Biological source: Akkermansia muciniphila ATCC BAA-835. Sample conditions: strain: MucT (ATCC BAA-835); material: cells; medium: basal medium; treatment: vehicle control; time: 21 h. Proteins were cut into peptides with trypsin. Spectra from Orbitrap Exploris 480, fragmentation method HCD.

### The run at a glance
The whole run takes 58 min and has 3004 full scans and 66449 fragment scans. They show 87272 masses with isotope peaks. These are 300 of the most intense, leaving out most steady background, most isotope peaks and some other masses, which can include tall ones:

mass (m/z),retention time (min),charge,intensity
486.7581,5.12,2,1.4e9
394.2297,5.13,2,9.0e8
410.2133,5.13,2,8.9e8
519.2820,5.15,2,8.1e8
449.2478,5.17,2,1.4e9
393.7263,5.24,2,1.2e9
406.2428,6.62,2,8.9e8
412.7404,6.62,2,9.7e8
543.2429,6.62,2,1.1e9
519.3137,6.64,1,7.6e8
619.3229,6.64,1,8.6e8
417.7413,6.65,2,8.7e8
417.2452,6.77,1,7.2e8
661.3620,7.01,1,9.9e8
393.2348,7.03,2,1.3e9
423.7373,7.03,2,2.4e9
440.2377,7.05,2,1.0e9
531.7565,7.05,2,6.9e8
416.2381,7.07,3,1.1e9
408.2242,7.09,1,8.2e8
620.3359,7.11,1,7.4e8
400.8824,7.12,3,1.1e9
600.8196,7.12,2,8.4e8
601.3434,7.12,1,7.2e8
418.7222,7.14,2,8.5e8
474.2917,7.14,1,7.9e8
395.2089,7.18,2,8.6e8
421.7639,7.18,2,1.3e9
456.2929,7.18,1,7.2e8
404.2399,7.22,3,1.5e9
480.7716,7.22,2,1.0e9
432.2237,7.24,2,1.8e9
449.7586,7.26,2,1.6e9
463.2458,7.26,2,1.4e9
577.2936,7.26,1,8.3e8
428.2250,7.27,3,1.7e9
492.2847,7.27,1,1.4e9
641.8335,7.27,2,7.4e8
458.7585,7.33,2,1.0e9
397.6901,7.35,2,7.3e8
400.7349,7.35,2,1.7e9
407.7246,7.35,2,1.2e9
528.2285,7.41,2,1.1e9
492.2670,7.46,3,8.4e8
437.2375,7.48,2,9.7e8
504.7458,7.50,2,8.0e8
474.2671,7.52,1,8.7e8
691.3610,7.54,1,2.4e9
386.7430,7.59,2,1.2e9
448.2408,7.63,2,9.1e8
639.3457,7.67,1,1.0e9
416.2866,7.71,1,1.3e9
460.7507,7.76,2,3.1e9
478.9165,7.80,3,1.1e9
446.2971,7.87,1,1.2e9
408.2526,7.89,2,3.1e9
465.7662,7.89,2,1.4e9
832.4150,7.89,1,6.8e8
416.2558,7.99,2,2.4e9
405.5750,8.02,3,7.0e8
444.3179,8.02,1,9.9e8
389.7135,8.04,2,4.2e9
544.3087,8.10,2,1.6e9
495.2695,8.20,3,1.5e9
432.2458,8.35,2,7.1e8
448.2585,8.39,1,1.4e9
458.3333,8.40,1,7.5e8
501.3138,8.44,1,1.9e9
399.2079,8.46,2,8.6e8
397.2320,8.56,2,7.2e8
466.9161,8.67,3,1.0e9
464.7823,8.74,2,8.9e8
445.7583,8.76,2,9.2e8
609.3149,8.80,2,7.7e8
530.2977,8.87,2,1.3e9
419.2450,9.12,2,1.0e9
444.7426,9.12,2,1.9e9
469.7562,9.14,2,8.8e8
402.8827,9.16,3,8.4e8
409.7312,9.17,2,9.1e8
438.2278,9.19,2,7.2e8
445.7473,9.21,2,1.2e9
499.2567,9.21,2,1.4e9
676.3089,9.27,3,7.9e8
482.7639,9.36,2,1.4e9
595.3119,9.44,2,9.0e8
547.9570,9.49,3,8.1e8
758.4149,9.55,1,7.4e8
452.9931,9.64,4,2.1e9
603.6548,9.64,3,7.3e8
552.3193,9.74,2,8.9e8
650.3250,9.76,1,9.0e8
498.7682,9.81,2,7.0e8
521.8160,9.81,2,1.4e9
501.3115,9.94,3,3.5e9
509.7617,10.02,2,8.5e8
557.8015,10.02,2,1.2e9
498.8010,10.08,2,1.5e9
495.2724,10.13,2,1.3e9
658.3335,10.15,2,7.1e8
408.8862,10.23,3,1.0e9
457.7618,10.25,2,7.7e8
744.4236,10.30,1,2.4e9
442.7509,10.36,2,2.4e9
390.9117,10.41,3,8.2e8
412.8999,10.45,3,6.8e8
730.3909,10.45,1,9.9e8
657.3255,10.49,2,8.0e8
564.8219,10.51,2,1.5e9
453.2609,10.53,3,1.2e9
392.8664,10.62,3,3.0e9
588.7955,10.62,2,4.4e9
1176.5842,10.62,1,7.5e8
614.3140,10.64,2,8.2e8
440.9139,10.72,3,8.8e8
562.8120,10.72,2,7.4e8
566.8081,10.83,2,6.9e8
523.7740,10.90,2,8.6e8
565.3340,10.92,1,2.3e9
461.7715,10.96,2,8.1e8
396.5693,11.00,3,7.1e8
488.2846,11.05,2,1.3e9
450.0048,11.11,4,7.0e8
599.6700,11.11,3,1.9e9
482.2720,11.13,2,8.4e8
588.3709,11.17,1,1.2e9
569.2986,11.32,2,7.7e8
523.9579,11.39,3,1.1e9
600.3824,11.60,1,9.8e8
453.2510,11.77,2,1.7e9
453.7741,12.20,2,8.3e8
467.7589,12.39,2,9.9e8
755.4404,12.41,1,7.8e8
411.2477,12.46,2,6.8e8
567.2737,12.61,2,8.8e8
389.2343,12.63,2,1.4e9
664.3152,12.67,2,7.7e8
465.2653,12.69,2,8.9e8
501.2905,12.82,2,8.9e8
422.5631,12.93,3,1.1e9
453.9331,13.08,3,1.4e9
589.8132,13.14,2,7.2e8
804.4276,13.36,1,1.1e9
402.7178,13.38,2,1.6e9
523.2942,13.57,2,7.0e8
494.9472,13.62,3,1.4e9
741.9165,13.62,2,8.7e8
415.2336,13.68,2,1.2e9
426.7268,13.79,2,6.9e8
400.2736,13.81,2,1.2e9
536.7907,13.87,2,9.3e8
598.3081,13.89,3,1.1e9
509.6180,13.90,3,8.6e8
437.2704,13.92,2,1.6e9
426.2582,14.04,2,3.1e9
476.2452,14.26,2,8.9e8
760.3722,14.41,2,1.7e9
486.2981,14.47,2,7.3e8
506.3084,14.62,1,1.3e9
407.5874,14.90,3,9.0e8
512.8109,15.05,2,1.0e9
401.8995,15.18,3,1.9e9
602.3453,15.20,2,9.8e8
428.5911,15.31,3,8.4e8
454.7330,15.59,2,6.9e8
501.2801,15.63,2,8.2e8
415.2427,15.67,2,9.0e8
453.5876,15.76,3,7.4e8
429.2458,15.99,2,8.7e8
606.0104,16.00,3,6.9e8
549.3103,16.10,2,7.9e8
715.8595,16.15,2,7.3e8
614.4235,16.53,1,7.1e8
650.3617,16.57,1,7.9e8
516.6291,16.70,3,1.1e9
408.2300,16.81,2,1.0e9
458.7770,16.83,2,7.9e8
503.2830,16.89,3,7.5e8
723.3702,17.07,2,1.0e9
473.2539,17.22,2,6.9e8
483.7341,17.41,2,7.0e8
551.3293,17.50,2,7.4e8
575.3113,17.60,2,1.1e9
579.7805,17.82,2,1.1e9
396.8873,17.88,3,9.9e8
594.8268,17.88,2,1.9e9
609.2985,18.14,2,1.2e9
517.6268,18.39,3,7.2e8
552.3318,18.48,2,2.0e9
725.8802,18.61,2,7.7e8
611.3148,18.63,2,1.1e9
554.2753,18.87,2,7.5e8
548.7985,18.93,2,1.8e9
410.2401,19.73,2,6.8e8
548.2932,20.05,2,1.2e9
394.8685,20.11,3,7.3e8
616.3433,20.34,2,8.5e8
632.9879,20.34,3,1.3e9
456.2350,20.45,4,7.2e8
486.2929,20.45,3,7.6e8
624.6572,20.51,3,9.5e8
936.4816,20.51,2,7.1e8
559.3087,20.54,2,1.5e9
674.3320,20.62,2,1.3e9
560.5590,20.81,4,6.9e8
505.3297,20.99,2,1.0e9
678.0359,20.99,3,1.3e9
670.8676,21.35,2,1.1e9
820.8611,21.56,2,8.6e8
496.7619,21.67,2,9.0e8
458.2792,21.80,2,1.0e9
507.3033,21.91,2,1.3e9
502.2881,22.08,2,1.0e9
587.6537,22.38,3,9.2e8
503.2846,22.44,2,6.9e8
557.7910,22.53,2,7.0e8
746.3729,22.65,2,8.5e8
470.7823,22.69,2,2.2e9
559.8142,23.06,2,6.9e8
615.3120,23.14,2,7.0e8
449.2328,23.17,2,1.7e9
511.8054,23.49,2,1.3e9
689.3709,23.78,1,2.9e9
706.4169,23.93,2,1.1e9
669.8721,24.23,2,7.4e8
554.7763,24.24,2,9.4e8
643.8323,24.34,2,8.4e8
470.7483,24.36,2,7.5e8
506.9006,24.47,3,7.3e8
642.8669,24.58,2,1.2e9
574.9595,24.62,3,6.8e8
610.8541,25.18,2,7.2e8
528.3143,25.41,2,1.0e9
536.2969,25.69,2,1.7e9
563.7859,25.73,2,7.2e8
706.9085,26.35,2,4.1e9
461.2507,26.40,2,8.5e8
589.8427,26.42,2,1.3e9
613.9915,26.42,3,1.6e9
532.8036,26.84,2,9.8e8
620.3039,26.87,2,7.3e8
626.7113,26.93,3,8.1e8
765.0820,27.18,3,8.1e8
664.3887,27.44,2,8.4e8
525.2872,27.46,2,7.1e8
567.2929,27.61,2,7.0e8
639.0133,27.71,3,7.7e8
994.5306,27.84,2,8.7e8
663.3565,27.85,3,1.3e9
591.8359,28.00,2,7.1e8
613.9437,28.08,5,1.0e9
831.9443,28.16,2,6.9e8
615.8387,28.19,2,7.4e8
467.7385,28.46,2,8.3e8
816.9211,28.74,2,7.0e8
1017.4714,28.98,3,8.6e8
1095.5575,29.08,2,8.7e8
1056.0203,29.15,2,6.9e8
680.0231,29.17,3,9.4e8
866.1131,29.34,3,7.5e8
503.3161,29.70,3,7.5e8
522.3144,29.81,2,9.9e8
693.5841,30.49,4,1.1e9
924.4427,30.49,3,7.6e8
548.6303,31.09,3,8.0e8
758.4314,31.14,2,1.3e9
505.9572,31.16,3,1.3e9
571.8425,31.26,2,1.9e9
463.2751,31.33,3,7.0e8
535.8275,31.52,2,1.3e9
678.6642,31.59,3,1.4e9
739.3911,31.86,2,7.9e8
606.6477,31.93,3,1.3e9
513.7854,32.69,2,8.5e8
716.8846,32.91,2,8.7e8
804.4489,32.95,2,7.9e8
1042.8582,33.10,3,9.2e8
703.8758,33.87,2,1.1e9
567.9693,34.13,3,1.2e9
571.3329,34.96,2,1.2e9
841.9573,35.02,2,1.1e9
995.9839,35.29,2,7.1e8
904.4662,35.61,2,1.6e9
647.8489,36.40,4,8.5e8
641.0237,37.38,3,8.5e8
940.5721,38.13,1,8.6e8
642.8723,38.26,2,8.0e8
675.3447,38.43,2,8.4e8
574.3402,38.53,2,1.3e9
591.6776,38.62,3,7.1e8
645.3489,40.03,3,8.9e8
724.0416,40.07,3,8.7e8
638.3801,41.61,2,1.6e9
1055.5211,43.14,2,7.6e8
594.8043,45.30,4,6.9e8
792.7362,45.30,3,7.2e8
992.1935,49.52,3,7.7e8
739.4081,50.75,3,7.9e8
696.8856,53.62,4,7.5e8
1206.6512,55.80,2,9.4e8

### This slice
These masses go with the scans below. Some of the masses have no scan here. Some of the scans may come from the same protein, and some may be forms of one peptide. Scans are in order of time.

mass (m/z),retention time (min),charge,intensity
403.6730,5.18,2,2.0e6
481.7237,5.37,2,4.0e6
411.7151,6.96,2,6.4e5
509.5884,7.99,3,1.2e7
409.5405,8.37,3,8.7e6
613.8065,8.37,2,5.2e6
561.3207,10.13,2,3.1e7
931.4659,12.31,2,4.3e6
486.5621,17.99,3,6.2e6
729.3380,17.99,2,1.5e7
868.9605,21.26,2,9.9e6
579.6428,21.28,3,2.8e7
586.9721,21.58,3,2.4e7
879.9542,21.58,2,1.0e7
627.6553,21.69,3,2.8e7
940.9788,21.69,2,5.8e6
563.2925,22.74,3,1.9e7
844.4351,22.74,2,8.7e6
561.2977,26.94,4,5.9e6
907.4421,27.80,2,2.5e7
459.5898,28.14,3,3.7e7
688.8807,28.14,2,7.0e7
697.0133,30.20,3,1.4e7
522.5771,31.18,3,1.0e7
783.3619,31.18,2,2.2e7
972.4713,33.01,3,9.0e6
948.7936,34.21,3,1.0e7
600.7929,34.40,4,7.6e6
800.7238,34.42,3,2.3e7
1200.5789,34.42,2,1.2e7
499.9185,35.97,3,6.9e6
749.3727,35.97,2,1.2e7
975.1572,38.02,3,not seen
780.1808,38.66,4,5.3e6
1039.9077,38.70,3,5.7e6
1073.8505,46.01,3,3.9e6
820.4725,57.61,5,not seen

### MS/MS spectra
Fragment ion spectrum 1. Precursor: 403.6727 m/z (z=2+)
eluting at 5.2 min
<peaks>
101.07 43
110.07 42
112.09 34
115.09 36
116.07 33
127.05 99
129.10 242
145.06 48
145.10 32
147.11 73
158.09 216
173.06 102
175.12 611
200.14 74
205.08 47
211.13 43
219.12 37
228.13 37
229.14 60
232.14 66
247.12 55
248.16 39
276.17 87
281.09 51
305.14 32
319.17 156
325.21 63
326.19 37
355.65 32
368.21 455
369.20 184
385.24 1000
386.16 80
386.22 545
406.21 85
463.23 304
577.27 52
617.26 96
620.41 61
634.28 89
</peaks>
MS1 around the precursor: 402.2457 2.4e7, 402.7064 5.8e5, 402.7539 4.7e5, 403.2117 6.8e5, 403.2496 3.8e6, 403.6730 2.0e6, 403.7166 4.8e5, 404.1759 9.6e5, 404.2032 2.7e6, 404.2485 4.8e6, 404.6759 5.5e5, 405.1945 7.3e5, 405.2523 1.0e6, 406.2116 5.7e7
Best candidate: GDGNGSSGR - confident, 99%
Protein: Uncharacterized protein (Amuc_2112, B2UPP3)
Fragment ions: 175.12 is y1; 463.23 is y5; 158.09 is y1-NH3; 319.17 is y3; 173.06 is b2; 617.26 is y7-NH3; 634.28 is y7; 406.21 is y4; 232.14 is y2; 577.27 is y6; 145.06 is a2; 112.09 is immonium R-NH3

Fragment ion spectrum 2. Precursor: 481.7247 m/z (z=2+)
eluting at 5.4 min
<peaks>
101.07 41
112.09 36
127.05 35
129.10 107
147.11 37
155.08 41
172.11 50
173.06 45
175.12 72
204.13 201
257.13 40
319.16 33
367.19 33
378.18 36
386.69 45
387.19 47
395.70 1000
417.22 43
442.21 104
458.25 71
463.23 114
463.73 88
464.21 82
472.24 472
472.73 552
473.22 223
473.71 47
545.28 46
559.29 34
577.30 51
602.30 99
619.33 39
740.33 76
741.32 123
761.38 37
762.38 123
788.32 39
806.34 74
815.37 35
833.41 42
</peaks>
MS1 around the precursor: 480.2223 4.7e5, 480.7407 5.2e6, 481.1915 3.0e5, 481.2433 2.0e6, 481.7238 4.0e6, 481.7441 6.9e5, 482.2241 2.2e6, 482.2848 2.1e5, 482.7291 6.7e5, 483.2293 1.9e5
Against scan 1, the neutral mass is about 156.10 Da heavier. The peaks in common include scan 1's b2 and y1. Shifted by that mass: scan 1's y5 to 619.33 (y6 here).
Best candidate: GDGNGSSGRR - probable, 90%
Protein: Uncharacterized protein (Amuc_2112, B2UPP3)
Fragment ions: 395.70 is y8++; 602.30 is y6-NH3; 175.12 is y1; 458.25 is y4-NH3; 387.19 is y8-NH3++; 545.28 is y5-NH3; 386.69 is y8-H2O++; 173.06 is b2; 788.32 is b9; 619.33 is y6; 112.09 is immonium R-NH3; 367.19 is y7++

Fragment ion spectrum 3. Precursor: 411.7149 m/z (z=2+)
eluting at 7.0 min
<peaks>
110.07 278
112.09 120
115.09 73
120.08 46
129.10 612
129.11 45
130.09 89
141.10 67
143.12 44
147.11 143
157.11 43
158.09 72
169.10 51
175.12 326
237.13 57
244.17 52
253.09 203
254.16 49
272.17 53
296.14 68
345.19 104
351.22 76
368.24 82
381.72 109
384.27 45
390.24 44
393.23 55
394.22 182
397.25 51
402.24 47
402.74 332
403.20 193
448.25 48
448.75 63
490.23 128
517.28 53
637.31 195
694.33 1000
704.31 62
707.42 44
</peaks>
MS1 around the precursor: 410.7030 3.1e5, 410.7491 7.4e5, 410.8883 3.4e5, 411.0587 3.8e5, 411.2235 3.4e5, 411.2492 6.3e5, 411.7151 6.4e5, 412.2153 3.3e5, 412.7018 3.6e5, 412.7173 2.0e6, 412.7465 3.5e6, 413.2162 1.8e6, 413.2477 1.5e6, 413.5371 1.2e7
Best candidate: unknown

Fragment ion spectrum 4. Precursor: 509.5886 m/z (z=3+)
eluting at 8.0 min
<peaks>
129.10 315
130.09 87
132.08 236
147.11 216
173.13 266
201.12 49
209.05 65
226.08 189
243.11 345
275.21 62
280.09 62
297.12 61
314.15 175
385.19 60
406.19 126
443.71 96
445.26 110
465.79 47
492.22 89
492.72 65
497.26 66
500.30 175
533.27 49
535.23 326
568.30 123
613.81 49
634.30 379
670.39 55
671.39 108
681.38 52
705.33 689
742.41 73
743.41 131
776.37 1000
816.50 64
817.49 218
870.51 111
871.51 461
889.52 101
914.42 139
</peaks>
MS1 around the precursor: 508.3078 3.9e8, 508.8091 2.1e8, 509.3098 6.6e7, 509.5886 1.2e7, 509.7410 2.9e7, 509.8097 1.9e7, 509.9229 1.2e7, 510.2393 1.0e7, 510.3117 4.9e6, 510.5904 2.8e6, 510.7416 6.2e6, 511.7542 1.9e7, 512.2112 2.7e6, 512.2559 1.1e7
Best candidate: GDKNGKDMLANHAR - probable, 90%
Protein: Uncharacterized protein (Amuc_2112, B2UPP3)
Fragment ions: 568.30 is y5; 497.26 is y4; 681.38 is y6; 613.81 is y11++

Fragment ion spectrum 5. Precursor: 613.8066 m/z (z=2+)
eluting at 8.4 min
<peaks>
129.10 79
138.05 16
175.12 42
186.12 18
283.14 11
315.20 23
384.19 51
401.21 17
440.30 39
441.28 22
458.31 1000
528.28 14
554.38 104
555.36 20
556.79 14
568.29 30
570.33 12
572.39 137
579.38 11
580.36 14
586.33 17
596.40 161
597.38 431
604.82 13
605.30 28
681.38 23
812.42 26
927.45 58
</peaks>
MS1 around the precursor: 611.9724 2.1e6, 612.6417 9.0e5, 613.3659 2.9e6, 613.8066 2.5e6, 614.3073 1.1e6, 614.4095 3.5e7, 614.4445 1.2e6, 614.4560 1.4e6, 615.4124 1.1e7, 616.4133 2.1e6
Best candidate: NGKDMLANHAR - probable, 90%
Protein: Uncharacterized protein (Amuc_2112, B2UPP3)
Fragment ions: 927.45 is y8; 175.12 is y1; 568.29 is y5; 605.30 is parent-NH3++; 812.42 is y7; 681.38 is y6; 528.28 is y9++; 556.79 is y10++; 283.14 is b3-NH3

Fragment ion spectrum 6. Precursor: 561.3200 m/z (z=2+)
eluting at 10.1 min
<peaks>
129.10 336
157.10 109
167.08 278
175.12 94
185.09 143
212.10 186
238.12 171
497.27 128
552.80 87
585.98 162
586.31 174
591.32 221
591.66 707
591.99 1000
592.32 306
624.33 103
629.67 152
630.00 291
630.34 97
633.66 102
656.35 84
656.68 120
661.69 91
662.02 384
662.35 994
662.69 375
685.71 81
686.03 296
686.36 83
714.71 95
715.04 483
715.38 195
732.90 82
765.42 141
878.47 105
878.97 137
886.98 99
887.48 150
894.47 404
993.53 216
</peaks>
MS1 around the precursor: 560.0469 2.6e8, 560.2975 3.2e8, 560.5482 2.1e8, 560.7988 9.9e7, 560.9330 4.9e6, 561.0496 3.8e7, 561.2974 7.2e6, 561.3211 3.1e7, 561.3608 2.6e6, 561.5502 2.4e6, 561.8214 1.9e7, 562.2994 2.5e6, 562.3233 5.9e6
Best candidate: KVEAYLDRK - probable, 90%
Protein: Uncharacterized protein (Amuc_2112, B2UPP3)
Fragment ions: 894.47 is y7; 129.10 is y1-H2O; 993.53 is y8; 765.42 is y6; 497.27 is y8++; 552.80 is parent-NH3++

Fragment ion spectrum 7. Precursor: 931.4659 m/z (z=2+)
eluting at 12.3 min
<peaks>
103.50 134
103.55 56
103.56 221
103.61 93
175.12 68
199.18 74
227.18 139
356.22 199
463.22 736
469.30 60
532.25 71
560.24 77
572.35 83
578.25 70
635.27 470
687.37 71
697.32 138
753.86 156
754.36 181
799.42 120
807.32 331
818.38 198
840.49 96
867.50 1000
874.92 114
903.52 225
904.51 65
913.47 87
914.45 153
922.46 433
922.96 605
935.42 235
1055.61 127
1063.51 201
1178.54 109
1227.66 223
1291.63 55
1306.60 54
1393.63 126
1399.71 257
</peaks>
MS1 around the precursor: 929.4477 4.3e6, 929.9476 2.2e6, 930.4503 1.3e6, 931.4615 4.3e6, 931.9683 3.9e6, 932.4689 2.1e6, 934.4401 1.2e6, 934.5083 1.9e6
Best candidate: ILELSQDKKGDGN[Deamidated]GSSGR - confident, 99%
Protein: Uncharacterized protein (Amuc_2112, B2UPP3)
Fragment ions: 463.22 is y5; 922.96 is parent-NH3++; 635.27 is y7; 922.46 is parent-H2O++; 807.32 is y9; 1399.71 is b13; 935.42 is y10; 1227.66 is b11; 1063.51 is y11; 356.22 is b3; 818.38 is y16++; 754.36 is y15++ M+1; 753.86 is y15++; 227.18 is b2; 697.32 is y14++; 1055.61 is b9; 1393.63 is y14; 799.42 is b7; 874.92 is y17++; 1178.54 is y12; 560.24 is y6-H2O; 199.18 is a2; 532.25 is y11++; 578.25 is y6; 175.12 is y1; 469.30 is b4; 1306.60 is y13

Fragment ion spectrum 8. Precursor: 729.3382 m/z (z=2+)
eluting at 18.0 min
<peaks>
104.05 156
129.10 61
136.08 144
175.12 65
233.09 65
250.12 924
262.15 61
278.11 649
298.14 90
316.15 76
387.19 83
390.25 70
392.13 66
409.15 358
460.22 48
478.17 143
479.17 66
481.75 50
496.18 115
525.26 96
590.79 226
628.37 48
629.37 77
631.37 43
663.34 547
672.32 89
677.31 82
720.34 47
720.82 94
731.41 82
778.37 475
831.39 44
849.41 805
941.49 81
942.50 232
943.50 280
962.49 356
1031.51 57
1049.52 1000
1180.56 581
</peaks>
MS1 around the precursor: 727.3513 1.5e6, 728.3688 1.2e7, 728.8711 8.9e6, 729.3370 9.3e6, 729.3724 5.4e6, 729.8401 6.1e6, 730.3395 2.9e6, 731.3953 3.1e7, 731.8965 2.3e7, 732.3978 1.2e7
Best candidate: NYMSLADGSEKSR - confident, 99%
Protein: Uncharacterized protein (Amuc_2112, B2UPP3)
Fragment ions: 1049.52 is y10; 250.12 is a2; 849.41 is y8; 278.11 is b2; 1180.56 is y11; 663.34 is y6; 778.37 is y7; 409.15 is b3; 962.49 is y9; 590.79 is y11++; 104.05 is immonium M; 136.08 is immonium Y; 478.17 is b4-H2O; 496.18 is b4; 525.26 is y10++; 720.82 is parent-NH3++; 672.32 is y12++; 390.25 is y3; 392.13 is b3-NH3; 175.12 is y1; 262.15 is y2; 1031.51 is y10-H2O; 481.75 is y9++; 720.34 is parent-H2O++; 831.39 is y8-H2O
Likely also present: DSIAQPDTPPSSIK (2+), giving 316.15 is b3; 387.19 is b4; 628.37 is y6; 941.49 is y9

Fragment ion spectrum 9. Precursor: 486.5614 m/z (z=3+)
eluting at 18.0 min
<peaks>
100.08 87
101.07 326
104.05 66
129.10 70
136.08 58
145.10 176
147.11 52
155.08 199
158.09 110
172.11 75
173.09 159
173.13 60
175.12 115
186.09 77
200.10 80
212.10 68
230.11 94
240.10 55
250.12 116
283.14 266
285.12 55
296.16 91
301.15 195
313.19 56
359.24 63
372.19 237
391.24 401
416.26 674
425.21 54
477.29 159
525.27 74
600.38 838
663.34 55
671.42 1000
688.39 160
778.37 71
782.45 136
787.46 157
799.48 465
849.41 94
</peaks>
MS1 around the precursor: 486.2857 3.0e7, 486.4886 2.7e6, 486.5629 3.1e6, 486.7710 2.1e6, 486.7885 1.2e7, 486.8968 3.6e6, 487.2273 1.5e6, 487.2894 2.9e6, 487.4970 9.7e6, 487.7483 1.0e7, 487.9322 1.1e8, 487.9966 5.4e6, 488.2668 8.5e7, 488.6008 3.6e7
The same neutral mass as scan 8, in a different charge state and at about the same time. Recurring here: that scan's y1, y6, y7, y8 and y10++.
Best candidate: NYMSLADGSEKSR - probable, 90%
Protein: Uncharacterized protein (Amuc_2112, B2UPP3)
Fragment ions: 250.12 is a2; 175.12 is y1; 158.09 is y1-NH3; 849.41 is y8; 525.27 is y10++; 778.37 is y7; 104.05 is immonium M; 136.08 is immonium Y; 663.34 is y6; 425.21 is y8++

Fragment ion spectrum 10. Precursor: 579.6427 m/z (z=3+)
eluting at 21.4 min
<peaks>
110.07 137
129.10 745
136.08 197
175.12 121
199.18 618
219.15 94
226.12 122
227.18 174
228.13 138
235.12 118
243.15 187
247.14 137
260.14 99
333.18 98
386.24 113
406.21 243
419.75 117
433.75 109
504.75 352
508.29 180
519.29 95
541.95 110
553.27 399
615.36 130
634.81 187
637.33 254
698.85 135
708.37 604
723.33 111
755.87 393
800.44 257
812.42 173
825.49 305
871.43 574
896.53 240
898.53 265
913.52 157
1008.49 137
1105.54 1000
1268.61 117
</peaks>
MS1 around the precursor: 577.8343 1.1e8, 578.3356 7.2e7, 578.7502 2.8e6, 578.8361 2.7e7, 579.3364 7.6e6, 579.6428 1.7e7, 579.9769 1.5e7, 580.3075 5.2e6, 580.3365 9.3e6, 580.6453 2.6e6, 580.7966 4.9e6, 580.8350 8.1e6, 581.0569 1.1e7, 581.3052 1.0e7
Best candidate: LLNKYPHYAEAYVR - confident, 99%
Protein: Uncharacterized protein (Amuc_2112, B2UPP3)
Fragment ions: 1105.54 is y9; 199.18 is a2; 708.37 is y6; 871.43 is y7; 553.27 is y9++; 755.87 is y12++; 504.75 is y8++; 637.33 is y5; 406.21 is NKY internal; 136.08 is immonium Y; 634.81 is y10++; 243.15 is NK internal; 508.29 is y4; 227.18 is b2; 812.42 is y13++; 228.13 is LN internal; 110.07 is immonium H; 1008.49 is y8; 698.85 is y11++; 615.36 is b5-NH3; 175.12 is y1; 235.12 is PH internal; 1268.61 is y10; 541.95 is y13+++; 433.75 is b7++; 519.29 is LNKY internal

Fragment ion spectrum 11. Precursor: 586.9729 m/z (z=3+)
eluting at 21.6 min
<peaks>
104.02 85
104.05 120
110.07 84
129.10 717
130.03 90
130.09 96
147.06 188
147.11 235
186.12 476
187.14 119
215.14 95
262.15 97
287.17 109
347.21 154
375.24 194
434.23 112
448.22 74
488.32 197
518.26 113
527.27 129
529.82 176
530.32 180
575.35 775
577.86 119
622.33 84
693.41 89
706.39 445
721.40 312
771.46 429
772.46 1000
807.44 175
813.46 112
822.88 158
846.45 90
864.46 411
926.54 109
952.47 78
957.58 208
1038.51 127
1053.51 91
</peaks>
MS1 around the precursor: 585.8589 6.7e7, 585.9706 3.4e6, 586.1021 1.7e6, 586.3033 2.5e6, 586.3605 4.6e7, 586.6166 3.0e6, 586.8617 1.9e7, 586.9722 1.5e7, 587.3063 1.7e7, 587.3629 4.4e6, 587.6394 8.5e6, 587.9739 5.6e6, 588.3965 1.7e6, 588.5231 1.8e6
Best candidate: KLHEGGVC[Propionamide]GTMSLISR - probable, 90%
Protein: Uncharacterized protein (Amuc_2112, B2UPP3)
Fragment ions: 575.35 is y5; 706.39 is y6; 864.46 is y8; 721.40 is b7; 488.32 is y4; 375.24 is y3; 807.44 is y7; 527.27 is b10++; 1038.51 is y9; 104.05 is immonium M; 518.26 is b10-H2O++; 262.15 is y2; 1053.51 is b10; 846.45 is y8-H2O; 693.41 is a7; 622.33 is b6; 110.07 is immonium H; 952.47 is b9; 448.22 is b8++

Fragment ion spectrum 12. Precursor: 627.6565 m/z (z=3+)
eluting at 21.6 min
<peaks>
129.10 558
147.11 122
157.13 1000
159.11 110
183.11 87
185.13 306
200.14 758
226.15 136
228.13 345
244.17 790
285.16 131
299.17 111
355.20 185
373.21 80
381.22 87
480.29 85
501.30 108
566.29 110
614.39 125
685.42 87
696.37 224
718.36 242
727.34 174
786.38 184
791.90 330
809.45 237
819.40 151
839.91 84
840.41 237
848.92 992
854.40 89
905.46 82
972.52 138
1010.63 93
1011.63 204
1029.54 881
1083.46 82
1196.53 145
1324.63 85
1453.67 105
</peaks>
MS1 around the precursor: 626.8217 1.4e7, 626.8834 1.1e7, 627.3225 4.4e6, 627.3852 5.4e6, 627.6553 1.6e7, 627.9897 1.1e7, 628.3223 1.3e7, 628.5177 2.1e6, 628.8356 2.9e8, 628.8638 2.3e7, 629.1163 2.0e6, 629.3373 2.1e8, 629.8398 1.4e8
Best candidate: ALNFYRDDSNALKEPK - confident, 99%
Protein: Uncharacterized protein (Amuc_2112, B2UPP3)
Fragment ions: 157.13 is a2; 848.92 is y14++; 244.17 is y2; 200.14 is LN-CO internal; 129.10 is y1-H2O; 228.13 is LN internal; 791.90 is y13++; 185.13 is b2; 718.36 is y12++; 840.41 is y14-NH3++; 355.20 is y3-H2O; 819.40 is b14++; 1196.53 is b10; 226.15 is y2-H2O; 614.39 is y5; 147.11 is y1; 299.17 is b3; 501.30 is y4; 685.42 is y6; 839.91 is y14-H2O++; 905.46 is y15++; 373.21 is y3

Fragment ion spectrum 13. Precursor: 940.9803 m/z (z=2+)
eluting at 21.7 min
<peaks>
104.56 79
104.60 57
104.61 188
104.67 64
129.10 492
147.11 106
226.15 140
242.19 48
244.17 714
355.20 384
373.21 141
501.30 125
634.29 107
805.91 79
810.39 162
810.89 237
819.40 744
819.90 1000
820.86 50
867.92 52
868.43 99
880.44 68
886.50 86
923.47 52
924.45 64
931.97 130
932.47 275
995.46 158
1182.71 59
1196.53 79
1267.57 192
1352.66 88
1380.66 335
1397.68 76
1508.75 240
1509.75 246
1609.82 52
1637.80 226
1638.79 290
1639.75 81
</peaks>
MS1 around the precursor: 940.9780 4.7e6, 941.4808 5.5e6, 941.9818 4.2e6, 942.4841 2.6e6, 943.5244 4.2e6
Same neutral mass as scan 12, in a different charge state and at about the same time. Shared peaks include scan 12's b10, b14++, y1, y2, y3 and y4.
Best candidate: ALNFYRDDSNALKEPK - confident, 99%
Protein: Uncharacterized protein (Amuc_2112, B2UPP3)
Fragment ions: 819.90 is b14++ M+1; 819.40 is b14++; 244.17 is y2; 129.10 is y1-H2O; 355.20 is y3-H2O; 1380.66 is b12; 932.47 is parent-NH3++; 1509.75 is b13 M+1; 1508.75 is b13; 810.89 is b14-NH3++; 1637.80 is b14; 1267.57 is b11; 810.39 is b14-H2O++; 995.46 is b8; 373.21 is y3; 226.15 is y2-H2O; 931.97 is parent-H2O++; 501.30 is y4; 634.29 is b11++; 147.11 is y1; 1352.66 is a12; 886.50 is y8; 1196.53 is b10; 880.44 is b7; 867.92 is b15++; 242.19 is LK internal

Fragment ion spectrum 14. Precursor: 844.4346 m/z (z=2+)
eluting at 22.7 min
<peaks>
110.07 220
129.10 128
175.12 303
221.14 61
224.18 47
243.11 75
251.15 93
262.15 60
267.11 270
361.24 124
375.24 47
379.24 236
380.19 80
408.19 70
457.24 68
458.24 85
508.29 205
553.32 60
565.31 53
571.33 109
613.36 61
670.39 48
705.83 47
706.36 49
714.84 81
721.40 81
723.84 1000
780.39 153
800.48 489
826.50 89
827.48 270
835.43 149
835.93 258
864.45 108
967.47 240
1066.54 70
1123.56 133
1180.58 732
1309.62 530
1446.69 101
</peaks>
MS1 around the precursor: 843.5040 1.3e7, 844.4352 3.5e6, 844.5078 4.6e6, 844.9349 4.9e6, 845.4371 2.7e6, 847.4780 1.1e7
Against scan 11, the neutral mass is about 71.04 Da lighter. The peaks in common include scan 11's b7, y2, y3 and y8. Shifted by that mass: that scan's y9 to 967.47.
Best candidate: KLHEGGVCGTMSLISR - confident, 99%
Protein: Uncharacterized protein (Amuc_2112, B2UPP3)
Fragment ions: 723.84 is y14++; 1180.58 is y12; 1309.62 is y13; 175.12 is y1; 267.11 is HE internal; 835.93 is parent-NH3++; 967.47 is y9; 379.24 is b3; 110.07 is immonium H; 508.29 is b4; 780.39 is y15++; 835.43 is parent-H2O++; 1123.56 is y11; 361.24 is b3-H2O; 864.45 is y8; 1446.69 is y14; 251.15 is LH internal; 714.84 is y14-H2O++; 721.40 is b7; 380.19 is LHE internal; 1066.54 is y10; 262.15 is y2; 565.31 is b5; 375.24 is y3; 224.18 is b2-H2O

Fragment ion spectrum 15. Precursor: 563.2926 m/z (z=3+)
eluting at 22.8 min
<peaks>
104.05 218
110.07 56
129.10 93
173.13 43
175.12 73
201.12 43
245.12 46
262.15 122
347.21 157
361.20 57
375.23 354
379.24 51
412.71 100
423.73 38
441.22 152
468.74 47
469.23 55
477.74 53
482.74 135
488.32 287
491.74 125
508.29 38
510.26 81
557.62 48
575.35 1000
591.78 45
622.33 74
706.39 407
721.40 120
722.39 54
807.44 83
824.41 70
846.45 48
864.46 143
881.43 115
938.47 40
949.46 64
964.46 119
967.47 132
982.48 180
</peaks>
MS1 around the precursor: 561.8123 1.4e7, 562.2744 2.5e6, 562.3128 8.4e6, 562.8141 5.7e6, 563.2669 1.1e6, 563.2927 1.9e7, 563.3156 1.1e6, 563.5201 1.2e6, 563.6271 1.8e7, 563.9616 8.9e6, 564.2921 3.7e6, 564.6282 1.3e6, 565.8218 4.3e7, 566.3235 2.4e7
The same neutral mass as scan 14, in a different charge state and at about the same time. The peaks in common include scan 14's b3, b4, b7, y1, y2, y3, y8 and y9.
Best candidate: KLHEGGVCGTMSLISR - confident, 99%
Protein: Uncharacterized protein (Amuc_2112, B2UPP3)
Fragment ions: 575.35 is y5; 706.39 is y6; 375.23 is y3; 488.32 is y4; 104.05 is immonium M; 982.48 is b10; 441.22 is b9++; 864.46 is y8; 482.74 is b10-H2O++; 967.47 is y9; 491.74 is b10++; 262.15 is y2; 721.40 is b7; 964.46 is b10-H2O; 881.43 is b9; 412.71 is b8++; 807.44 is y7; 622.33 is b6; 175.12 is y1; 824.41 is b8; 949.46 is y9-H2O; 110.07 is immonium H; 379.24 is b3; 846.45 is y8-H2O; 245.12 is y2-NH3; 591.78 is b12-H2O++; 201.12 is SL internal; 173.13 is SL-CO internal; 423.73 is y8-H2O++; 508.29 is b4

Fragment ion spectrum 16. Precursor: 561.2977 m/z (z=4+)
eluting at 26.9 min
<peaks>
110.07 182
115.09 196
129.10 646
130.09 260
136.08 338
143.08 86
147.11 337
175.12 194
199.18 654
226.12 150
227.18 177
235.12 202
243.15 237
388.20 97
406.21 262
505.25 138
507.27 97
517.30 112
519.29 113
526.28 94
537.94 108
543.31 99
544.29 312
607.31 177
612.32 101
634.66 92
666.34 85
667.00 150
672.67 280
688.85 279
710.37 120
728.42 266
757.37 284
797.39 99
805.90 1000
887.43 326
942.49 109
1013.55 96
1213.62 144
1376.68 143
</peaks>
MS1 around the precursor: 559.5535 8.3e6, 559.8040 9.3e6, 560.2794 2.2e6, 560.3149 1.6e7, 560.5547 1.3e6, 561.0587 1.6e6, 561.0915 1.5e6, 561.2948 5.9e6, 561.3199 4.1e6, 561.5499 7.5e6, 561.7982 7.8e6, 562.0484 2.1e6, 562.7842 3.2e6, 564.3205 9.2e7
Compared with scan 10, this peptide measures about 505.26 Da heavier. Recurring here: that scan's b2. Moved by the same mass, divided by the ion's charge: scan 10's y4 to 1013.55 (y8 here), y6 to 1213.62 (y10 here), y7 to 1376.68 (y11 here), y8++ to 757.37 (y12++ here), y9++ to 805.90 (y13++ here).
Best candidate: LLNKYPHYAEAYVRDYVK - confident, 99%
Protein: Uncharacterized protein (Amuc_2112, B2UPP3)
Fragment ions: 805.90 is y13++; 199.18 is a2; 129.10 is y1-H2O; 136.08 is immonium Y; 147.11 is y1; 887.43 is y14++; 757.37 is y12++; 672.67 is y16+++; 688.85 is y11++; 406.21 is NKY internal; 130.09 is y1-NH3; 243.15 is NK internal; 235.12 is PH internal; 110.07 is immonium H; 607.31 is y10++; 227.18 is b2; 1213.62 is y10; 1376.68 is y11; 505.25 is y12+++; 710.37 is y17+++; 519.29 is LNKY internal; 797.39 is y13-NH3++; 507.27 is y8++; 1013.55 is y8; 634.66 is y15+++; 666.34 is b16+++

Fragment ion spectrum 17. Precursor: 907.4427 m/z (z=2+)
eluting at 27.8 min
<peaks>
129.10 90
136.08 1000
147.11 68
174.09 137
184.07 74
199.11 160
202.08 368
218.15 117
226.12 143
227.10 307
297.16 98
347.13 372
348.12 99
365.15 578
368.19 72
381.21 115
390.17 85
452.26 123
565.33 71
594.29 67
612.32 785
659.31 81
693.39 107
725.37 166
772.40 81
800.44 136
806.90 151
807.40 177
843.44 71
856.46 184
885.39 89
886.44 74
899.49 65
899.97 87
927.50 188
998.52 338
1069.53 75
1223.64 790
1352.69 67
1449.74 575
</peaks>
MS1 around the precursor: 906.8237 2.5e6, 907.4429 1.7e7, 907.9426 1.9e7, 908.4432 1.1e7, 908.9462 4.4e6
Best candidate: NSYPEPQAAYQIAYAK - confident, 99%
Protein: Uncharacterized protein (Amuc_2112, B2UPP3)
Fragment ions: 136.08 is immonium Y; 1223.64 is y11; 612.32 is y11++; 365.15 is b3; 1449.74 is y13; 347.13 is b3-H2O; 202.08 is b2; 998.52 is y9; 227.10 is PE internal; 927.50 is y8; 856.46 is y7; 807.40 is y14++ M+1; 725.37 is y13++; 199.11 is PE-CO internal; 806.90 is y14++; 226.12 is PQ internal; 174.09 is a2; 218.15 is y2; 381.21 is y3; 693.39 is y6; 348.12 is b3-NH3; 297.16 is PQA internal; 129.10 is y1-H2O; 390.17 is YPE internal; 659.31 is PQAAYQ internal; 184.07 is b2-H2O; 368.19 is PQAA internal; 565.33 is y5; 147.11 is y1; 1352.69 is y12; 594.29 is PEPQAA internal

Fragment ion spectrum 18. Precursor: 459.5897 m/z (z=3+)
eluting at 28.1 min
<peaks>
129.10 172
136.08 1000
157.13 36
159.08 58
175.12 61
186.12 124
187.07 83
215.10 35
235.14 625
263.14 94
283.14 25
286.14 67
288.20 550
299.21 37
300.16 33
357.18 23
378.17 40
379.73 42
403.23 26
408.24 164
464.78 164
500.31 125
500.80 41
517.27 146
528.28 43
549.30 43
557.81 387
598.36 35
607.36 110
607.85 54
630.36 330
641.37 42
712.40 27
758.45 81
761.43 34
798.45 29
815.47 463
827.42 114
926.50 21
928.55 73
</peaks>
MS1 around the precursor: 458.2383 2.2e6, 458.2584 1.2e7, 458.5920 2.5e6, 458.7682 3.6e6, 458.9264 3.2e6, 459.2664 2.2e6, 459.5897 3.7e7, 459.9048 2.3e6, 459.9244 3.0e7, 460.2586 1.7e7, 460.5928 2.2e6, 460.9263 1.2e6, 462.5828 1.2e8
Best candidate: YVDALGKLNDLR - confident, 99%
Protein: Uncharacterized protein (Amuc_2112, B2UPP3)
Fragment ions: 136.08 is immonium Y; 235.14 is a2; 288.20 is y2; 815.47 is y7; 557.81 is y10++; 630.36 is y5; 464.78 is y8++; 408.24 is y7++; 517.27 is y4; 500.31 is y9++; 186.12 is GK internal; 263.14 is b2; 187.07 is DA internal; 758.45 is y6; 928.55 is y8; 286.14 is VDA internal; 175.12 is y1; 159.08 is DA-CO internal; 549.30 is y10-NH3++; 379.73 is y6++; 378.17 is b3; 299.21 is LGK internal; 215.10 is VD internal; 300.16 is DAL internal; 798.45 is y7-NH3; 403.23 is y3; 357.18 is DALG internal

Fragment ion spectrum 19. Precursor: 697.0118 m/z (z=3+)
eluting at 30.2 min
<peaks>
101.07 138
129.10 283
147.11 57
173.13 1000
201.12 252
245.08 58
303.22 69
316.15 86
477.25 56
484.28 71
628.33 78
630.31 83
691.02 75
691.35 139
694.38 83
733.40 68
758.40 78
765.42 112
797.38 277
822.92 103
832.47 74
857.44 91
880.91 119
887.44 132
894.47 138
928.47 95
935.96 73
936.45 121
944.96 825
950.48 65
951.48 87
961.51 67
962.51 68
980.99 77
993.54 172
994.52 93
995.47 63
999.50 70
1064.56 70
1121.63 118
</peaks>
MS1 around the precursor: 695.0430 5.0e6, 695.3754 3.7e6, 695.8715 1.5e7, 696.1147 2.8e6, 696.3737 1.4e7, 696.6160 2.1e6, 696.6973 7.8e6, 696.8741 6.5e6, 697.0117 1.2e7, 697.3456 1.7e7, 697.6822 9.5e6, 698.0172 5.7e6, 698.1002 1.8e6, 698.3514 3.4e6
Compared with scan 6, the neutral mass is about 967.39 Da heavier. The peaks in common include scan 6's y6, y7 and y8.
Best candidate: TVDEECYKKVEAYLDRK - confident, 99%
Protein: Uncharacterized protein (Amuc_2112, B2UPP3)
Fragment ions: 173.13 is a2; 944.96 is y15++; 129.10 is y1-H2O; 201.12 is b2; 993.54 is y8; 894.47 is y7; 887.44 is y14++; 936.45 is y15-NH3++; 1121.63 is y9; 765.42 is y6; 822.92 is y13++; 316.15 is b3; 630.31 is y15+++; 694.38 is y5; 758.40 is y12++; 935.96 is y15-H2O++; 303.22 is y2; 245.08 is DE internal; 147.11 is y1
Likely also present: KGDIDVTQAAQEVQKAMQK (3+), giving 477.25 is y4; 628.33 is b6; 733.40 is y6; 832.47 is y7; 857.44 is b8; 928.47 is b9; 961.51 is y8; 999.50 is b10

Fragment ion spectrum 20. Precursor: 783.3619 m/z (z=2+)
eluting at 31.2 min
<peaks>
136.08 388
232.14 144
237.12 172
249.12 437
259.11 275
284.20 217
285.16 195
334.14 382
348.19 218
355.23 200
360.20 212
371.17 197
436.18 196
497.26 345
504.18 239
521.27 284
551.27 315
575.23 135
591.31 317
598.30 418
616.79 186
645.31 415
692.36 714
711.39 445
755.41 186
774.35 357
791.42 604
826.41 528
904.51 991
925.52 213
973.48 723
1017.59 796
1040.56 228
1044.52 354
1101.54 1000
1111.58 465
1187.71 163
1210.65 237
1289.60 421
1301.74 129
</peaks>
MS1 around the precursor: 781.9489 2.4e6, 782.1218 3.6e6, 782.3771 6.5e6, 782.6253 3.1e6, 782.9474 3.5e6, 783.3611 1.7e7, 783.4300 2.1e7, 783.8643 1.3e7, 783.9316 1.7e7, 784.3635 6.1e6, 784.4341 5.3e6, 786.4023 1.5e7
Best candidate: EFGMGAFDLTHQGR - confident, 99%
Protein: Uncharacterized protein (Amuc_2112, B2UPP3)
Fragment ions: 1101.54 is y10; 973.48 is y8; 826.41 is y7; 711.39 is y6; 249.12 is a2; 1289.60 is y12; 598.30 is y5; 645.31 is y12++; 334.14 is b3; 774.35 is parent-H2O++; 1044.52 is y9; 497.26 is y4; 551.27 is y10++; 259.11 is b2-H2O; 360.20 is y3; 616.79 is y11++; 232.14 is y2; 575.23 is b6-H2O
Likely also present: YTNGLILVTGSVGSGK (2+), giving 348.19 is y4; 436.18 is b4; 591.31 is y7; 692.36 is y8; 791.42 is y9; 904.51 is y10; 1017.59 is y11; 1301.74 is y14

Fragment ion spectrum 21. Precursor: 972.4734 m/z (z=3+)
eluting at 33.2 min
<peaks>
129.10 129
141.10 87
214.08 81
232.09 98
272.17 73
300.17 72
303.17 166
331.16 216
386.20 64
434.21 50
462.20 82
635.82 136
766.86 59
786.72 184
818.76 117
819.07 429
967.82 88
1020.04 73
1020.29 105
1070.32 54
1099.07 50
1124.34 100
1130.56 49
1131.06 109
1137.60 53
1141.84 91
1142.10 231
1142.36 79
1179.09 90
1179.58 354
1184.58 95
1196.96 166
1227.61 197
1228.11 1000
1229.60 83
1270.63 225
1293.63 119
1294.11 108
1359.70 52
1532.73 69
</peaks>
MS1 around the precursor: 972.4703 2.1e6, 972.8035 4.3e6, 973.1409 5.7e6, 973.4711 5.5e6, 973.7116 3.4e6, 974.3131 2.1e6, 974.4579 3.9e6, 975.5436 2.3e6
Best candidate: SSGVMPPPADLYC[Propionamide]AGKPPVNWYGNAPR - unlikely, 35%
Protein: Uncharacterized protein (Amuc_2112, B2UPP3), if the peptide is right
Fragment ions: 1270.63 is y11; 331.16 is b4; 1227.61 is y22++; 303.17 is a4; 635.82 is y11++; 1131.06 is y20++ M+1; 232.09 is b3; 1179.09 is y21++; 462.20 is b5; 214.08 is b3-H2O; 272.17 is y2; 434.21 is a5; 1130.56 is y20++

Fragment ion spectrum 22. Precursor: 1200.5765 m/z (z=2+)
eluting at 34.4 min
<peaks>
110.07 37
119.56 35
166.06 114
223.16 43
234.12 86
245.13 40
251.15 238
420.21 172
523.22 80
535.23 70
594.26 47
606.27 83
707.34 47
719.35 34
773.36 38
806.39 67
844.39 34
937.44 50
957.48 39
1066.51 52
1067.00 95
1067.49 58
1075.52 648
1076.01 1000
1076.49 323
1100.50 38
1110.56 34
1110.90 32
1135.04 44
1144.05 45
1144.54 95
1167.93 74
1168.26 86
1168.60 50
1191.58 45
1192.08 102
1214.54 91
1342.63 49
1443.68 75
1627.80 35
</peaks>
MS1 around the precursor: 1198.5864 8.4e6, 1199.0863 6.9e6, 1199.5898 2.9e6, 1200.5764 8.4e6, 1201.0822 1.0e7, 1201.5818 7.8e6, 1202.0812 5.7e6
Best candidate: IHPFYDALTKNYMSLADGSEK - confident, 99%
Protein: Uncharacterized protein (Amuc_2112, B2UPP3)
Fragment ions: 1075.52 is y19++; 251.15 is b2; 420.21 is y4; 1192.08 is parent-NH3++; 1067.00 is y19-NH3++; 1214.54 is y11; 606.27 is y6; 523.22 is PFYD internal; 1443.68 is y13; 535.23 is y5; 806.39 is y8; 1066.51 is y19-H2O++; 1168.60 is b10-H2O; 937.44 is y9; 1342.63 is y12; 594.26 is PFYDA internal; 707.34 is PFYDAL internal; 1144.05 is y20++; 1191.58 is parent-H2O++; 1135.04 is y20-H2O++; 223.16 is a2; 245.13 is PF internal; 957.48 is b8; 773.36 is b6; 1100.50 is y10; 110.07 is immonium H; 1627.80 is y15; 719.35 is y7; 844.39 is b7

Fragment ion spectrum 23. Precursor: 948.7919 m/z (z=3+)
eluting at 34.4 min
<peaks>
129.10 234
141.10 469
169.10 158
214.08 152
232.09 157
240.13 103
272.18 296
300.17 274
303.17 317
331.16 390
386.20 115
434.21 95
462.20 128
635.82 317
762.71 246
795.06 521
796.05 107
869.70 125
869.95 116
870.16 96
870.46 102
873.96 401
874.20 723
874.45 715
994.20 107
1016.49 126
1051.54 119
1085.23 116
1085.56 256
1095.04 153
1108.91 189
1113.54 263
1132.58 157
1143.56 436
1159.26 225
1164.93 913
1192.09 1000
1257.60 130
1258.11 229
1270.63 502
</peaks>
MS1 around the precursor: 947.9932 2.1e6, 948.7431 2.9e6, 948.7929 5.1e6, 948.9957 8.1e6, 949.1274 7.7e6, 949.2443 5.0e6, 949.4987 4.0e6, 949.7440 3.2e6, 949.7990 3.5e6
Best candidate: SSGVMPPPADLYCAGKPPVNWYGNAPR - probable, 90%
Protein: Uncharacterized protein (Amuc_2112, B2UPP3)
Fragment ions: 1192.09 is y22++; 1270.63 is y11; 1143.56 is y21++; 331.16 is b4; 635.82 is y11++; 303.17 is a4; 272.18 is y2; 1258.11 is y23++ M+1; 232.09 is b3; 1095.04 is y20++; 214.08 is b3-H2O; 1257.60 is y23++; 462.20 is b5; 434.21 is a5

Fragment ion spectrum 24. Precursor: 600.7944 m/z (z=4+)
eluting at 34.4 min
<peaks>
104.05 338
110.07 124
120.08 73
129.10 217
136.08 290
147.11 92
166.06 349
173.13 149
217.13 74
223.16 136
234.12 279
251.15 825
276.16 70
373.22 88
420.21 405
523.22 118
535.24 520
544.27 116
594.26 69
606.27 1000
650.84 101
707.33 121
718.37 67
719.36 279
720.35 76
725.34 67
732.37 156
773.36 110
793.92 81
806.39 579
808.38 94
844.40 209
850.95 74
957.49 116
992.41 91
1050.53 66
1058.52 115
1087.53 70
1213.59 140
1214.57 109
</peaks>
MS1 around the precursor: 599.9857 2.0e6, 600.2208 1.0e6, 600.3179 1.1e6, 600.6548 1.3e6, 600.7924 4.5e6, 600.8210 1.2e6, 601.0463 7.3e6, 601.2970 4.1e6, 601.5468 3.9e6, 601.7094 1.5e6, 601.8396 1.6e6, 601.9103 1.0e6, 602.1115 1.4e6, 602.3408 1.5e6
The same neutral mass as scan 22, in a different charge state and at about the same time. The peaks in common include scan 22's b6, b7, b8, y4, y5, y6, y7 and y8.
Best candidate: IHPFYDALTKNYMSLADGSEK - confident, 99%
Protein: Uncharacterized protein (Amuc_2112, B2UPP3)
Fragment ions: 606.27 is y6; 251.15 is b2; 806.39 is y8; 535.24 is y5; 420.21 is y4; 104.05 is immonium M; 136.08 is immonium Y; 719.36 is y7; 129.10 is y1-H2O; 844.40 is b7; 732.37 is b12++; 223.16 is a2; 110.07 is immonium H; 523.22 is PFYD internal; 957.49 is b8; 1058.52 is b9; 773.36 is b6; 650.84 is b11++; 147.11 is y1; 120.08 is immonium F; 276.16 is y2

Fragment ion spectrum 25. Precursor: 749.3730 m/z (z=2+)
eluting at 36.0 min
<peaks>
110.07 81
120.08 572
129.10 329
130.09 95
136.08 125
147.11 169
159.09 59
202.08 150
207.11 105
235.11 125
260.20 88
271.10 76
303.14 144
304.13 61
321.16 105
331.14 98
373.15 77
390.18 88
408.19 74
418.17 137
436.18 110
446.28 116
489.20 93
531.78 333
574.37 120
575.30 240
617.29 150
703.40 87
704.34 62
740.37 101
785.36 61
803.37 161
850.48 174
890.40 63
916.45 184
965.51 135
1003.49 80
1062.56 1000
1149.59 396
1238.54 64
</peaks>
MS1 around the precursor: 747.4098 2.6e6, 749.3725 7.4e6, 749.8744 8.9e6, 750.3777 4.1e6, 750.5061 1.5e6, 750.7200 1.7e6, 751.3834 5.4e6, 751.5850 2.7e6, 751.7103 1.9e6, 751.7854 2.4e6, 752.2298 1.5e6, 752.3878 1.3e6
Best candidate: GGSFSPDFEKWLK - confident, 99%
Protein: Uncharacterized protein (Amuc_2112, B2UPP3)
Fragment ions: 1062.56 is y8; 120.08 is immonium F; 1149.59 is y9; 531.78 is y8++; 129.10 is y1-H2O; 575.30 is y9++; 850.48 is y6; 147.11 is y1; 803.37 is PDFEKW internal; 202.08 is b3; 617.29 is PDFEK internal; 418.17 is b5-H2O; 965.51 is y7; 235.11 is SF internal; 574.37 is y4; 446.28 is y3; 436.18 is b5; 207.11 is SF-CO internal; 740.37 is parent-H2O++; 331.14 is b4-H2O; 130.09 is y1-NH3; 489.20 is PDFE internal; 260.20 is y2; 408.19 is a5; 1238.54 is b11; 159.09 is immonium W

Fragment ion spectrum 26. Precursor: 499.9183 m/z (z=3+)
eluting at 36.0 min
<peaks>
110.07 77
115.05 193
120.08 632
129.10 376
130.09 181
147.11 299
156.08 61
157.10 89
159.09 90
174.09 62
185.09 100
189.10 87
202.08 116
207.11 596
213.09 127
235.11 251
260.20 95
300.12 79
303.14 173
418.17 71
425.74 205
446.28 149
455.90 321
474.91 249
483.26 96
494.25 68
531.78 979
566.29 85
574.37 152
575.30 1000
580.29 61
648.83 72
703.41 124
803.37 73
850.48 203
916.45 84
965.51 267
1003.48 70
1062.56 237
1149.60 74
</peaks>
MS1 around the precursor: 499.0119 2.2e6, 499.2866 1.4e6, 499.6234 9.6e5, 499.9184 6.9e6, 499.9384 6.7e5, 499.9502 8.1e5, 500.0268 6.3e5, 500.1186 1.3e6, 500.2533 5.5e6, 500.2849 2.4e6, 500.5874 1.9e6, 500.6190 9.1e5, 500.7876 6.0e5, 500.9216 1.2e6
The same neutral mass as scan 25, at another charge and at about the same time. Recurring here: scan 25's y3, y4, y6, y7, y8, y8++, y9 and y9++.
Best candidate: GGSFSPDFEKWLK - confident, 99%
Protein: Uncharacterized protein (Amuc_2112, B2UPP3)
Fragment ions: 575.30 is y9++; 531.78 is y8++; 120.08 is immonium F; 207.11 is SF-CO internal; 129.10 is y1-H2O; 147.11 is y1; 965.51 is y7; 235.11 is SF internal; 1062.56 is y8; 425.74 is y6++; 850.48 is y6; 115.05 is b2; 130.09 is y1-NH3; 574.37 is y4; 446.28 is y3; 213.09 is PD internal; 703.41 is y5; 202.08 is b3; 185.09 is SP internal; 483.26 is y7++; 260.20 is y2; 159.09 is immonium W; 157.10 is SP-CO internal; 566.29 is y9-H2O++; 300.12 is SPD internal; 1149.60 is y9; 803.37 is PDFEKW internal; 648.83 is y10++; 418.17 is b5-H2O; 174.09 is a3

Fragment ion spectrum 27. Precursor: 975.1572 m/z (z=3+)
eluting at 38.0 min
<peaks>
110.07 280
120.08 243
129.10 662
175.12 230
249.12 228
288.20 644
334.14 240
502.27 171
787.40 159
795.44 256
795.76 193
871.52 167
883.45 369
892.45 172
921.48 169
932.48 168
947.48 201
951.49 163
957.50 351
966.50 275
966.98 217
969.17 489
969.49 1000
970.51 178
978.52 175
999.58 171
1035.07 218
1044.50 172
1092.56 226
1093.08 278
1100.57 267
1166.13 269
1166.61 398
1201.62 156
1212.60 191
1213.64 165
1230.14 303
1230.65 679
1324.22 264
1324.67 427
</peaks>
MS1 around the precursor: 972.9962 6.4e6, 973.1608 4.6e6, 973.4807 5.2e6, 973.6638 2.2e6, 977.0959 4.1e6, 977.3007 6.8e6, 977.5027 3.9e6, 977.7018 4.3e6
Best candidate: EFGMGAFDLTHQGRYVDALGKLNDLR - probable, 90%
Protein: Uncharacterized protein (Amuc_2112, B2UPP3)
Fragment ions: 969.49 is parent-NH3+++; 1230.65 is y22++ M+1; 288.20 is y2; 1230.14 is y22++; 110.07 is immonium H; 1166.13 is y20++; 795.44 is y14++; 120.08 is immonium F; 334.14 is b3; 175.12 is y1; 249.12 is a2; 1092.56 is y19++; 1035.07 is y18++; 978.52 is y17++; 999.58 is y9; 1201.62 is y21++

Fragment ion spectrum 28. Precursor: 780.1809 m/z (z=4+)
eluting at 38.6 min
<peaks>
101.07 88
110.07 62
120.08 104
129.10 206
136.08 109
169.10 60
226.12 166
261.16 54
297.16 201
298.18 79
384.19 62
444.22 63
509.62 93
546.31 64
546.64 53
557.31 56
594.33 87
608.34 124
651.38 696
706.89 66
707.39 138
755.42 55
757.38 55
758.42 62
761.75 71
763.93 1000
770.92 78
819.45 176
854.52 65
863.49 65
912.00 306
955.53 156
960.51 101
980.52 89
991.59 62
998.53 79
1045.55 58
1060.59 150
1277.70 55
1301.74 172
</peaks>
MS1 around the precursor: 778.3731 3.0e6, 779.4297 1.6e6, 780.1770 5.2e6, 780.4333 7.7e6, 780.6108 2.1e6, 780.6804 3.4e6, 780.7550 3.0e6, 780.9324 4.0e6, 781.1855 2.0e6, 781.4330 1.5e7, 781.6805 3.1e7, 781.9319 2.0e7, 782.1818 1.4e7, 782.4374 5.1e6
Best candidate: GFGTVLFLYPLSPAQPQPAAAHAQALRPAK - probable, 90%
Protein: Uncharacterized protein (Amuc_2112, B2UPP3)
Fragment ions: 763.93 is y15++; 651.38 is y13++; 912.00 is y18++; 129.10 is y1-H2O; 297.16 is PAQ internal; 819.45 is y16-NH3++; 1301.74 is y13; 226.12 is QP internal; 955.53 is y19++; 1060.59 is y21++; 707.39 is y21+++; 608.34 is y18+++; 136.08 is immonium Y; 120.08 is immonium F; 509.62 is y15+++; 980.52 is b9-H2O; 101.07 is immonium Q; 594.33 is PLSPAQ internal; 998.53 is b9; 298.18 is y3-NH3; 761.75 is y22+++; 706.89 is y14-NH3++; 854.52 is y8; 444.22 is b5-H2O; 991.59 is y9; 384.19 is SPAQ internal; 110.07 is immonium H; 169.10 is PA internal; 557.31 is b6-H2O; 1277.70 is b12-H2O; 755.42 is y15-NH3++; 261.16 is LF internal

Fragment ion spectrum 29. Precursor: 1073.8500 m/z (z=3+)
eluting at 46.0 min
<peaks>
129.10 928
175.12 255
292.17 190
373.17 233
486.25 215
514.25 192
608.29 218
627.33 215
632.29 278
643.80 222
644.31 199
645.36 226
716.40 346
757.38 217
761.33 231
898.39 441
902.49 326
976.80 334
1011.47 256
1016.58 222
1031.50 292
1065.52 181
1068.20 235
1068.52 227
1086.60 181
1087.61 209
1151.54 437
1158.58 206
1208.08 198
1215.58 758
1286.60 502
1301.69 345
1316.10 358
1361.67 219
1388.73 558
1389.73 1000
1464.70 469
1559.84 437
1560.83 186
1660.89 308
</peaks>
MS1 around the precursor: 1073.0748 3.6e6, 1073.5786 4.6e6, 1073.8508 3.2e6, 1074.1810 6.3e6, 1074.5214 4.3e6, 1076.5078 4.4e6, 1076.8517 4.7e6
Best candidate: KYPTVSEIGDSAITEDNLAGFLHEYMYR - confident, 99%
Protein: Uncharacterized protein (Amuc_2112, B2UPP3)
Fragment ions: 1215.58 is y9; 1286.60 is y10; 1464.70 is y26++; 898.39 is y6; 1151.54 is y20++; 1316.10 is y23++; 976.80 is y26+++; 1031.50 is b20++; 632.29 is y4; 1011.47 is y7; 175.12 is y1; 761.33 is y5; 643.80 is y10++; 1361.67 is b13; 608.29 is y9++; 627.33 is PTVSEI internal; 1208.08 is y21++; 514.25 is PTVSE internal; 292.17 is b2
Likely also present: TDGVLTGISSGAALWAATQVAR (2+), giving 373.17 is b4; 486.25 is b5; 645.36 is y6; 716.40 is y7; 902.49 is y8; 1086.60 is y10; 1301.69 is y13; 1388.73 is y14

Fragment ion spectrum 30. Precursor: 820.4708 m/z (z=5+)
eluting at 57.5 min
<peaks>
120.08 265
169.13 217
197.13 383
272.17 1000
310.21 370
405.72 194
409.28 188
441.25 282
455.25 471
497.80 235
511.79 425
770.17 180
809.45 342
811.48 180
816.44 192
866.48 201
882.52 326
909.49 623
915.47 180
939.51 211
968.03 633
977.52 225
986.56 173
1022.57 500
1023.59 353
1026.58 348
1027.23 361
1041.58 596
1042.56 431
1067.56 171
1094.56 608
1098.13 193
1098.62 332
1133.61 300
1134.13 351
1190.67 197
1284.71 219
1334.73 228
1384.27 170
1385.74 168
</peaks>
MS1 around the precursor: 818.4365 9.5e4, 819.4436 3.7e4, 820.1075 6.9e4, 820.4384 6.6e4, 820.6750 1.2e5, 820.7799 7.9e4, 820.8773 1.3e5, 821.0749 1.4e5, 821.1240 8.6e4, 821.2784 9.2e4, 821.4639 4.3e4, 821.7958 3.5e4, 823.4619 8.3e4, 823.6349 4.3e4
Best candidate: VKHSGGFPVIPVIVTGMLALFGFLGYQILKDKEEPVAK - probable, 90%
Protein: Uncharacterized protein (Amuc_2112, B2UPP3)
Fragment ions: 968.03 is y17++; 909.49 is b9; 1041.58 is y18++; 1022.57 is b10; 455.25 is b9++; 511.79 is b10++; 310.21 is PVI internal; 809.45 is y14++; 1133.61 is y20++; 120.08 is immonium F; 1334.73 is y24++; 939.51 is y16++; 405.72 is b8++; 409.28 is VIPV internal; 915.47 is y8; 1384.27 is y25++

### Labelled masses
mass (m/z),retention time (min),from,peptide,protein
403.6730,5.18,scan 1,GDGNGSSGR,Uncharacterized protein (B2UPP3)
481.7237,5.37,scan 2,GDGNGSSGRR,Uncharacterized protein (B2UPP3)
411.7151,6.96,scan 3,not assigned,-
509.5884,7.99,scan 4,GDKNGKDMLANHAR,Uncharacterized protein (B2UPP3)
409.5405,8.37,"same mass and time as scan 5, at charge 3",NGKDMLANHAR,Uncharacterized protein (B2UPP3)
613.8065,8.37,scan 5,NGKDMLANHAR,Uncharacterized protein (B2UPP3)
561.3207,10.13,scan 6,KVEAYLDRK,Uncharacterized protein (B2UPP3)
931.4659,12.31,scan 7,ILELSQDKKGDGN[Deamidated]GSSGR,Uncharacterized protein (B2UPP3)
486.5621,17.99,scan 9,NYMSLADGSEKSR,Uncharacterized protein (B2UPP3)
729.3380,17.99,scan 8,NYMSLADGSEKSR,Uncharacterized protein (B2UPP3)
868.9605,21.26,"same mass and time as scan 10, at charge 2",LLNKYPHYAEAYVR,Uncharacterized protein (B2UPP3)
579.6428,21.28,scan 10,LLNKYPHYAEAYVR,Uncharacterized protein (B2UPP3)
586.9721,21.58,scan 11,KLHEGGVC[Propionamide]GTMSLISR,Uncharacterized protein (B2UPP3)
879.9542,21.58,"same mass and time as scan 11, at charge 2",KLHEGGVC[Propionamide]GTMSLISR,Uncharacterized protein (B2UPP3)
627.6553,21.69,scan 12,ALNFYRDDSNALKEPK,Uncharacterized protein (B2UPP3)
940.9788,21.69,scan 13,ALNFYRDDSNALKEPK,Uncharacterized protein (B2UPP3)
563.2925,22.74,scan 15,KLHEGGVCGTMSLISR,Uncharacterized protein (B2UPP3)
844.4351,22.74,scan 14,KLHEGGVCGTMSLISR,Uncharacterized protein (B2UPP3)
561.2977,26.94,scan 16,LLNKYPHYAEAYVRDYVK,Uncharacterized protein (B2UPP3)
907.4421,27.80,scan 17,NSYPEPQAAYQIAYAK,Uncharacterized protein (B2UPP3)
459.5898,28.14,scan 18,YVDALGKLNDLR,Uncharacterized protein (B2UPP3)
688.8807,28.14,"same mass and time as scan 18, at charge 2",YVDALGKLNDLR,Uncharacterized protein (B2UPP3)
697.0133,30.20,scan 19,TVDEECYKKVEAYLDRK,Uncharacterized protein (B2UPP3)
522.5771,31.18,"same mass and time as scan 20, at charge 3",EFGMGAFDLTHQGR,Uncharacterized protein (B2UPP3)
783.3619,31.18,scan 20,EFGMGAFDLTHQGR,Uncharacterized protein (B2UPP3)
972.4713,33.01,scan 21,SSGVMPPPADLYC[Propionamide]AGKPPVNWYGNAPR (only a guess),"Uncharacterized protein (B2UPP3), if the peptide is right"
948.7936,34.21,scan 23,SSGVMPPPADLYCAGKPPVNWYGNAPR,Uncharacterized protein (B2UPP3)
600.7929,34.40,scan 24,IHPFYDALTKNYMSLADGSEK,Uncharacterized protein (B2UPP3)
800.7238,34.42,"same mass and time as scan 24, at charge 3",IHPFYDALTKNYMSLADGSEK,Uncharacterized protein (B2UPP3)
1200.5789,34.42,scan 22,IHPFYDALTKNYMSLADGSEK,Uncharacterized protein (B2UPP3)
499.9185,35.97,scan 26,GGSFSPDFEKWLK,Uncharacterized protein (B2UPP3)
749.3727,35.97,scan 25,GGSFSPDFEKWLK,Uncharacterized protein (B2UPP3)
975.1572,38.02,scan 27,EFGMGAFDLTHQGRYVDALGKLNDLR,Uncharacterized protein (B2UPP3)
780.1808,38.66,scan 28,GFGTVLFLYPLSPAQPQPAAAHAQALRPAK,Uncharacterized protein (B2UPP3)
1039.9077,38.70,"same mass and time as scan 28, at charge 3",GFGTVLFLYPLSPAQPQPAAAHAQALRPAK,Uncharacterized protein (B2UPP3)
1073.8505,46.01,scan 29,KYPTVSEIGDSAITEDNLAGFLHEYMYR,Uncharacterized protein (B2UPP3)
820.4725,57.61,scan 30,VKHSGGFPVIPVIVTGMLALFGFLGYQILKDKEEPVAK,Uncharacterized protein (B2UPP3)

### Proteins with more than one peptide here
- Scans 1, 2, 4, 5, 6, 7, 8, 9, 10, 11, 12, 13, 14, 15, 16, 17, 18, 19, 20, 22, 23, 24, 25, 26, 27, 28, 29 and 30: 22 peptides of Uncharacterized protein (Amuc_2112, B2UPP3). These scans cover residues 94-123, 147-184, 264-281, 284-296, 347-416, 427-454, 570-585, 763-776, 816-831, 849-864, 914-936 and 948-966 of its 969 residues. Scan 21 may belong here too.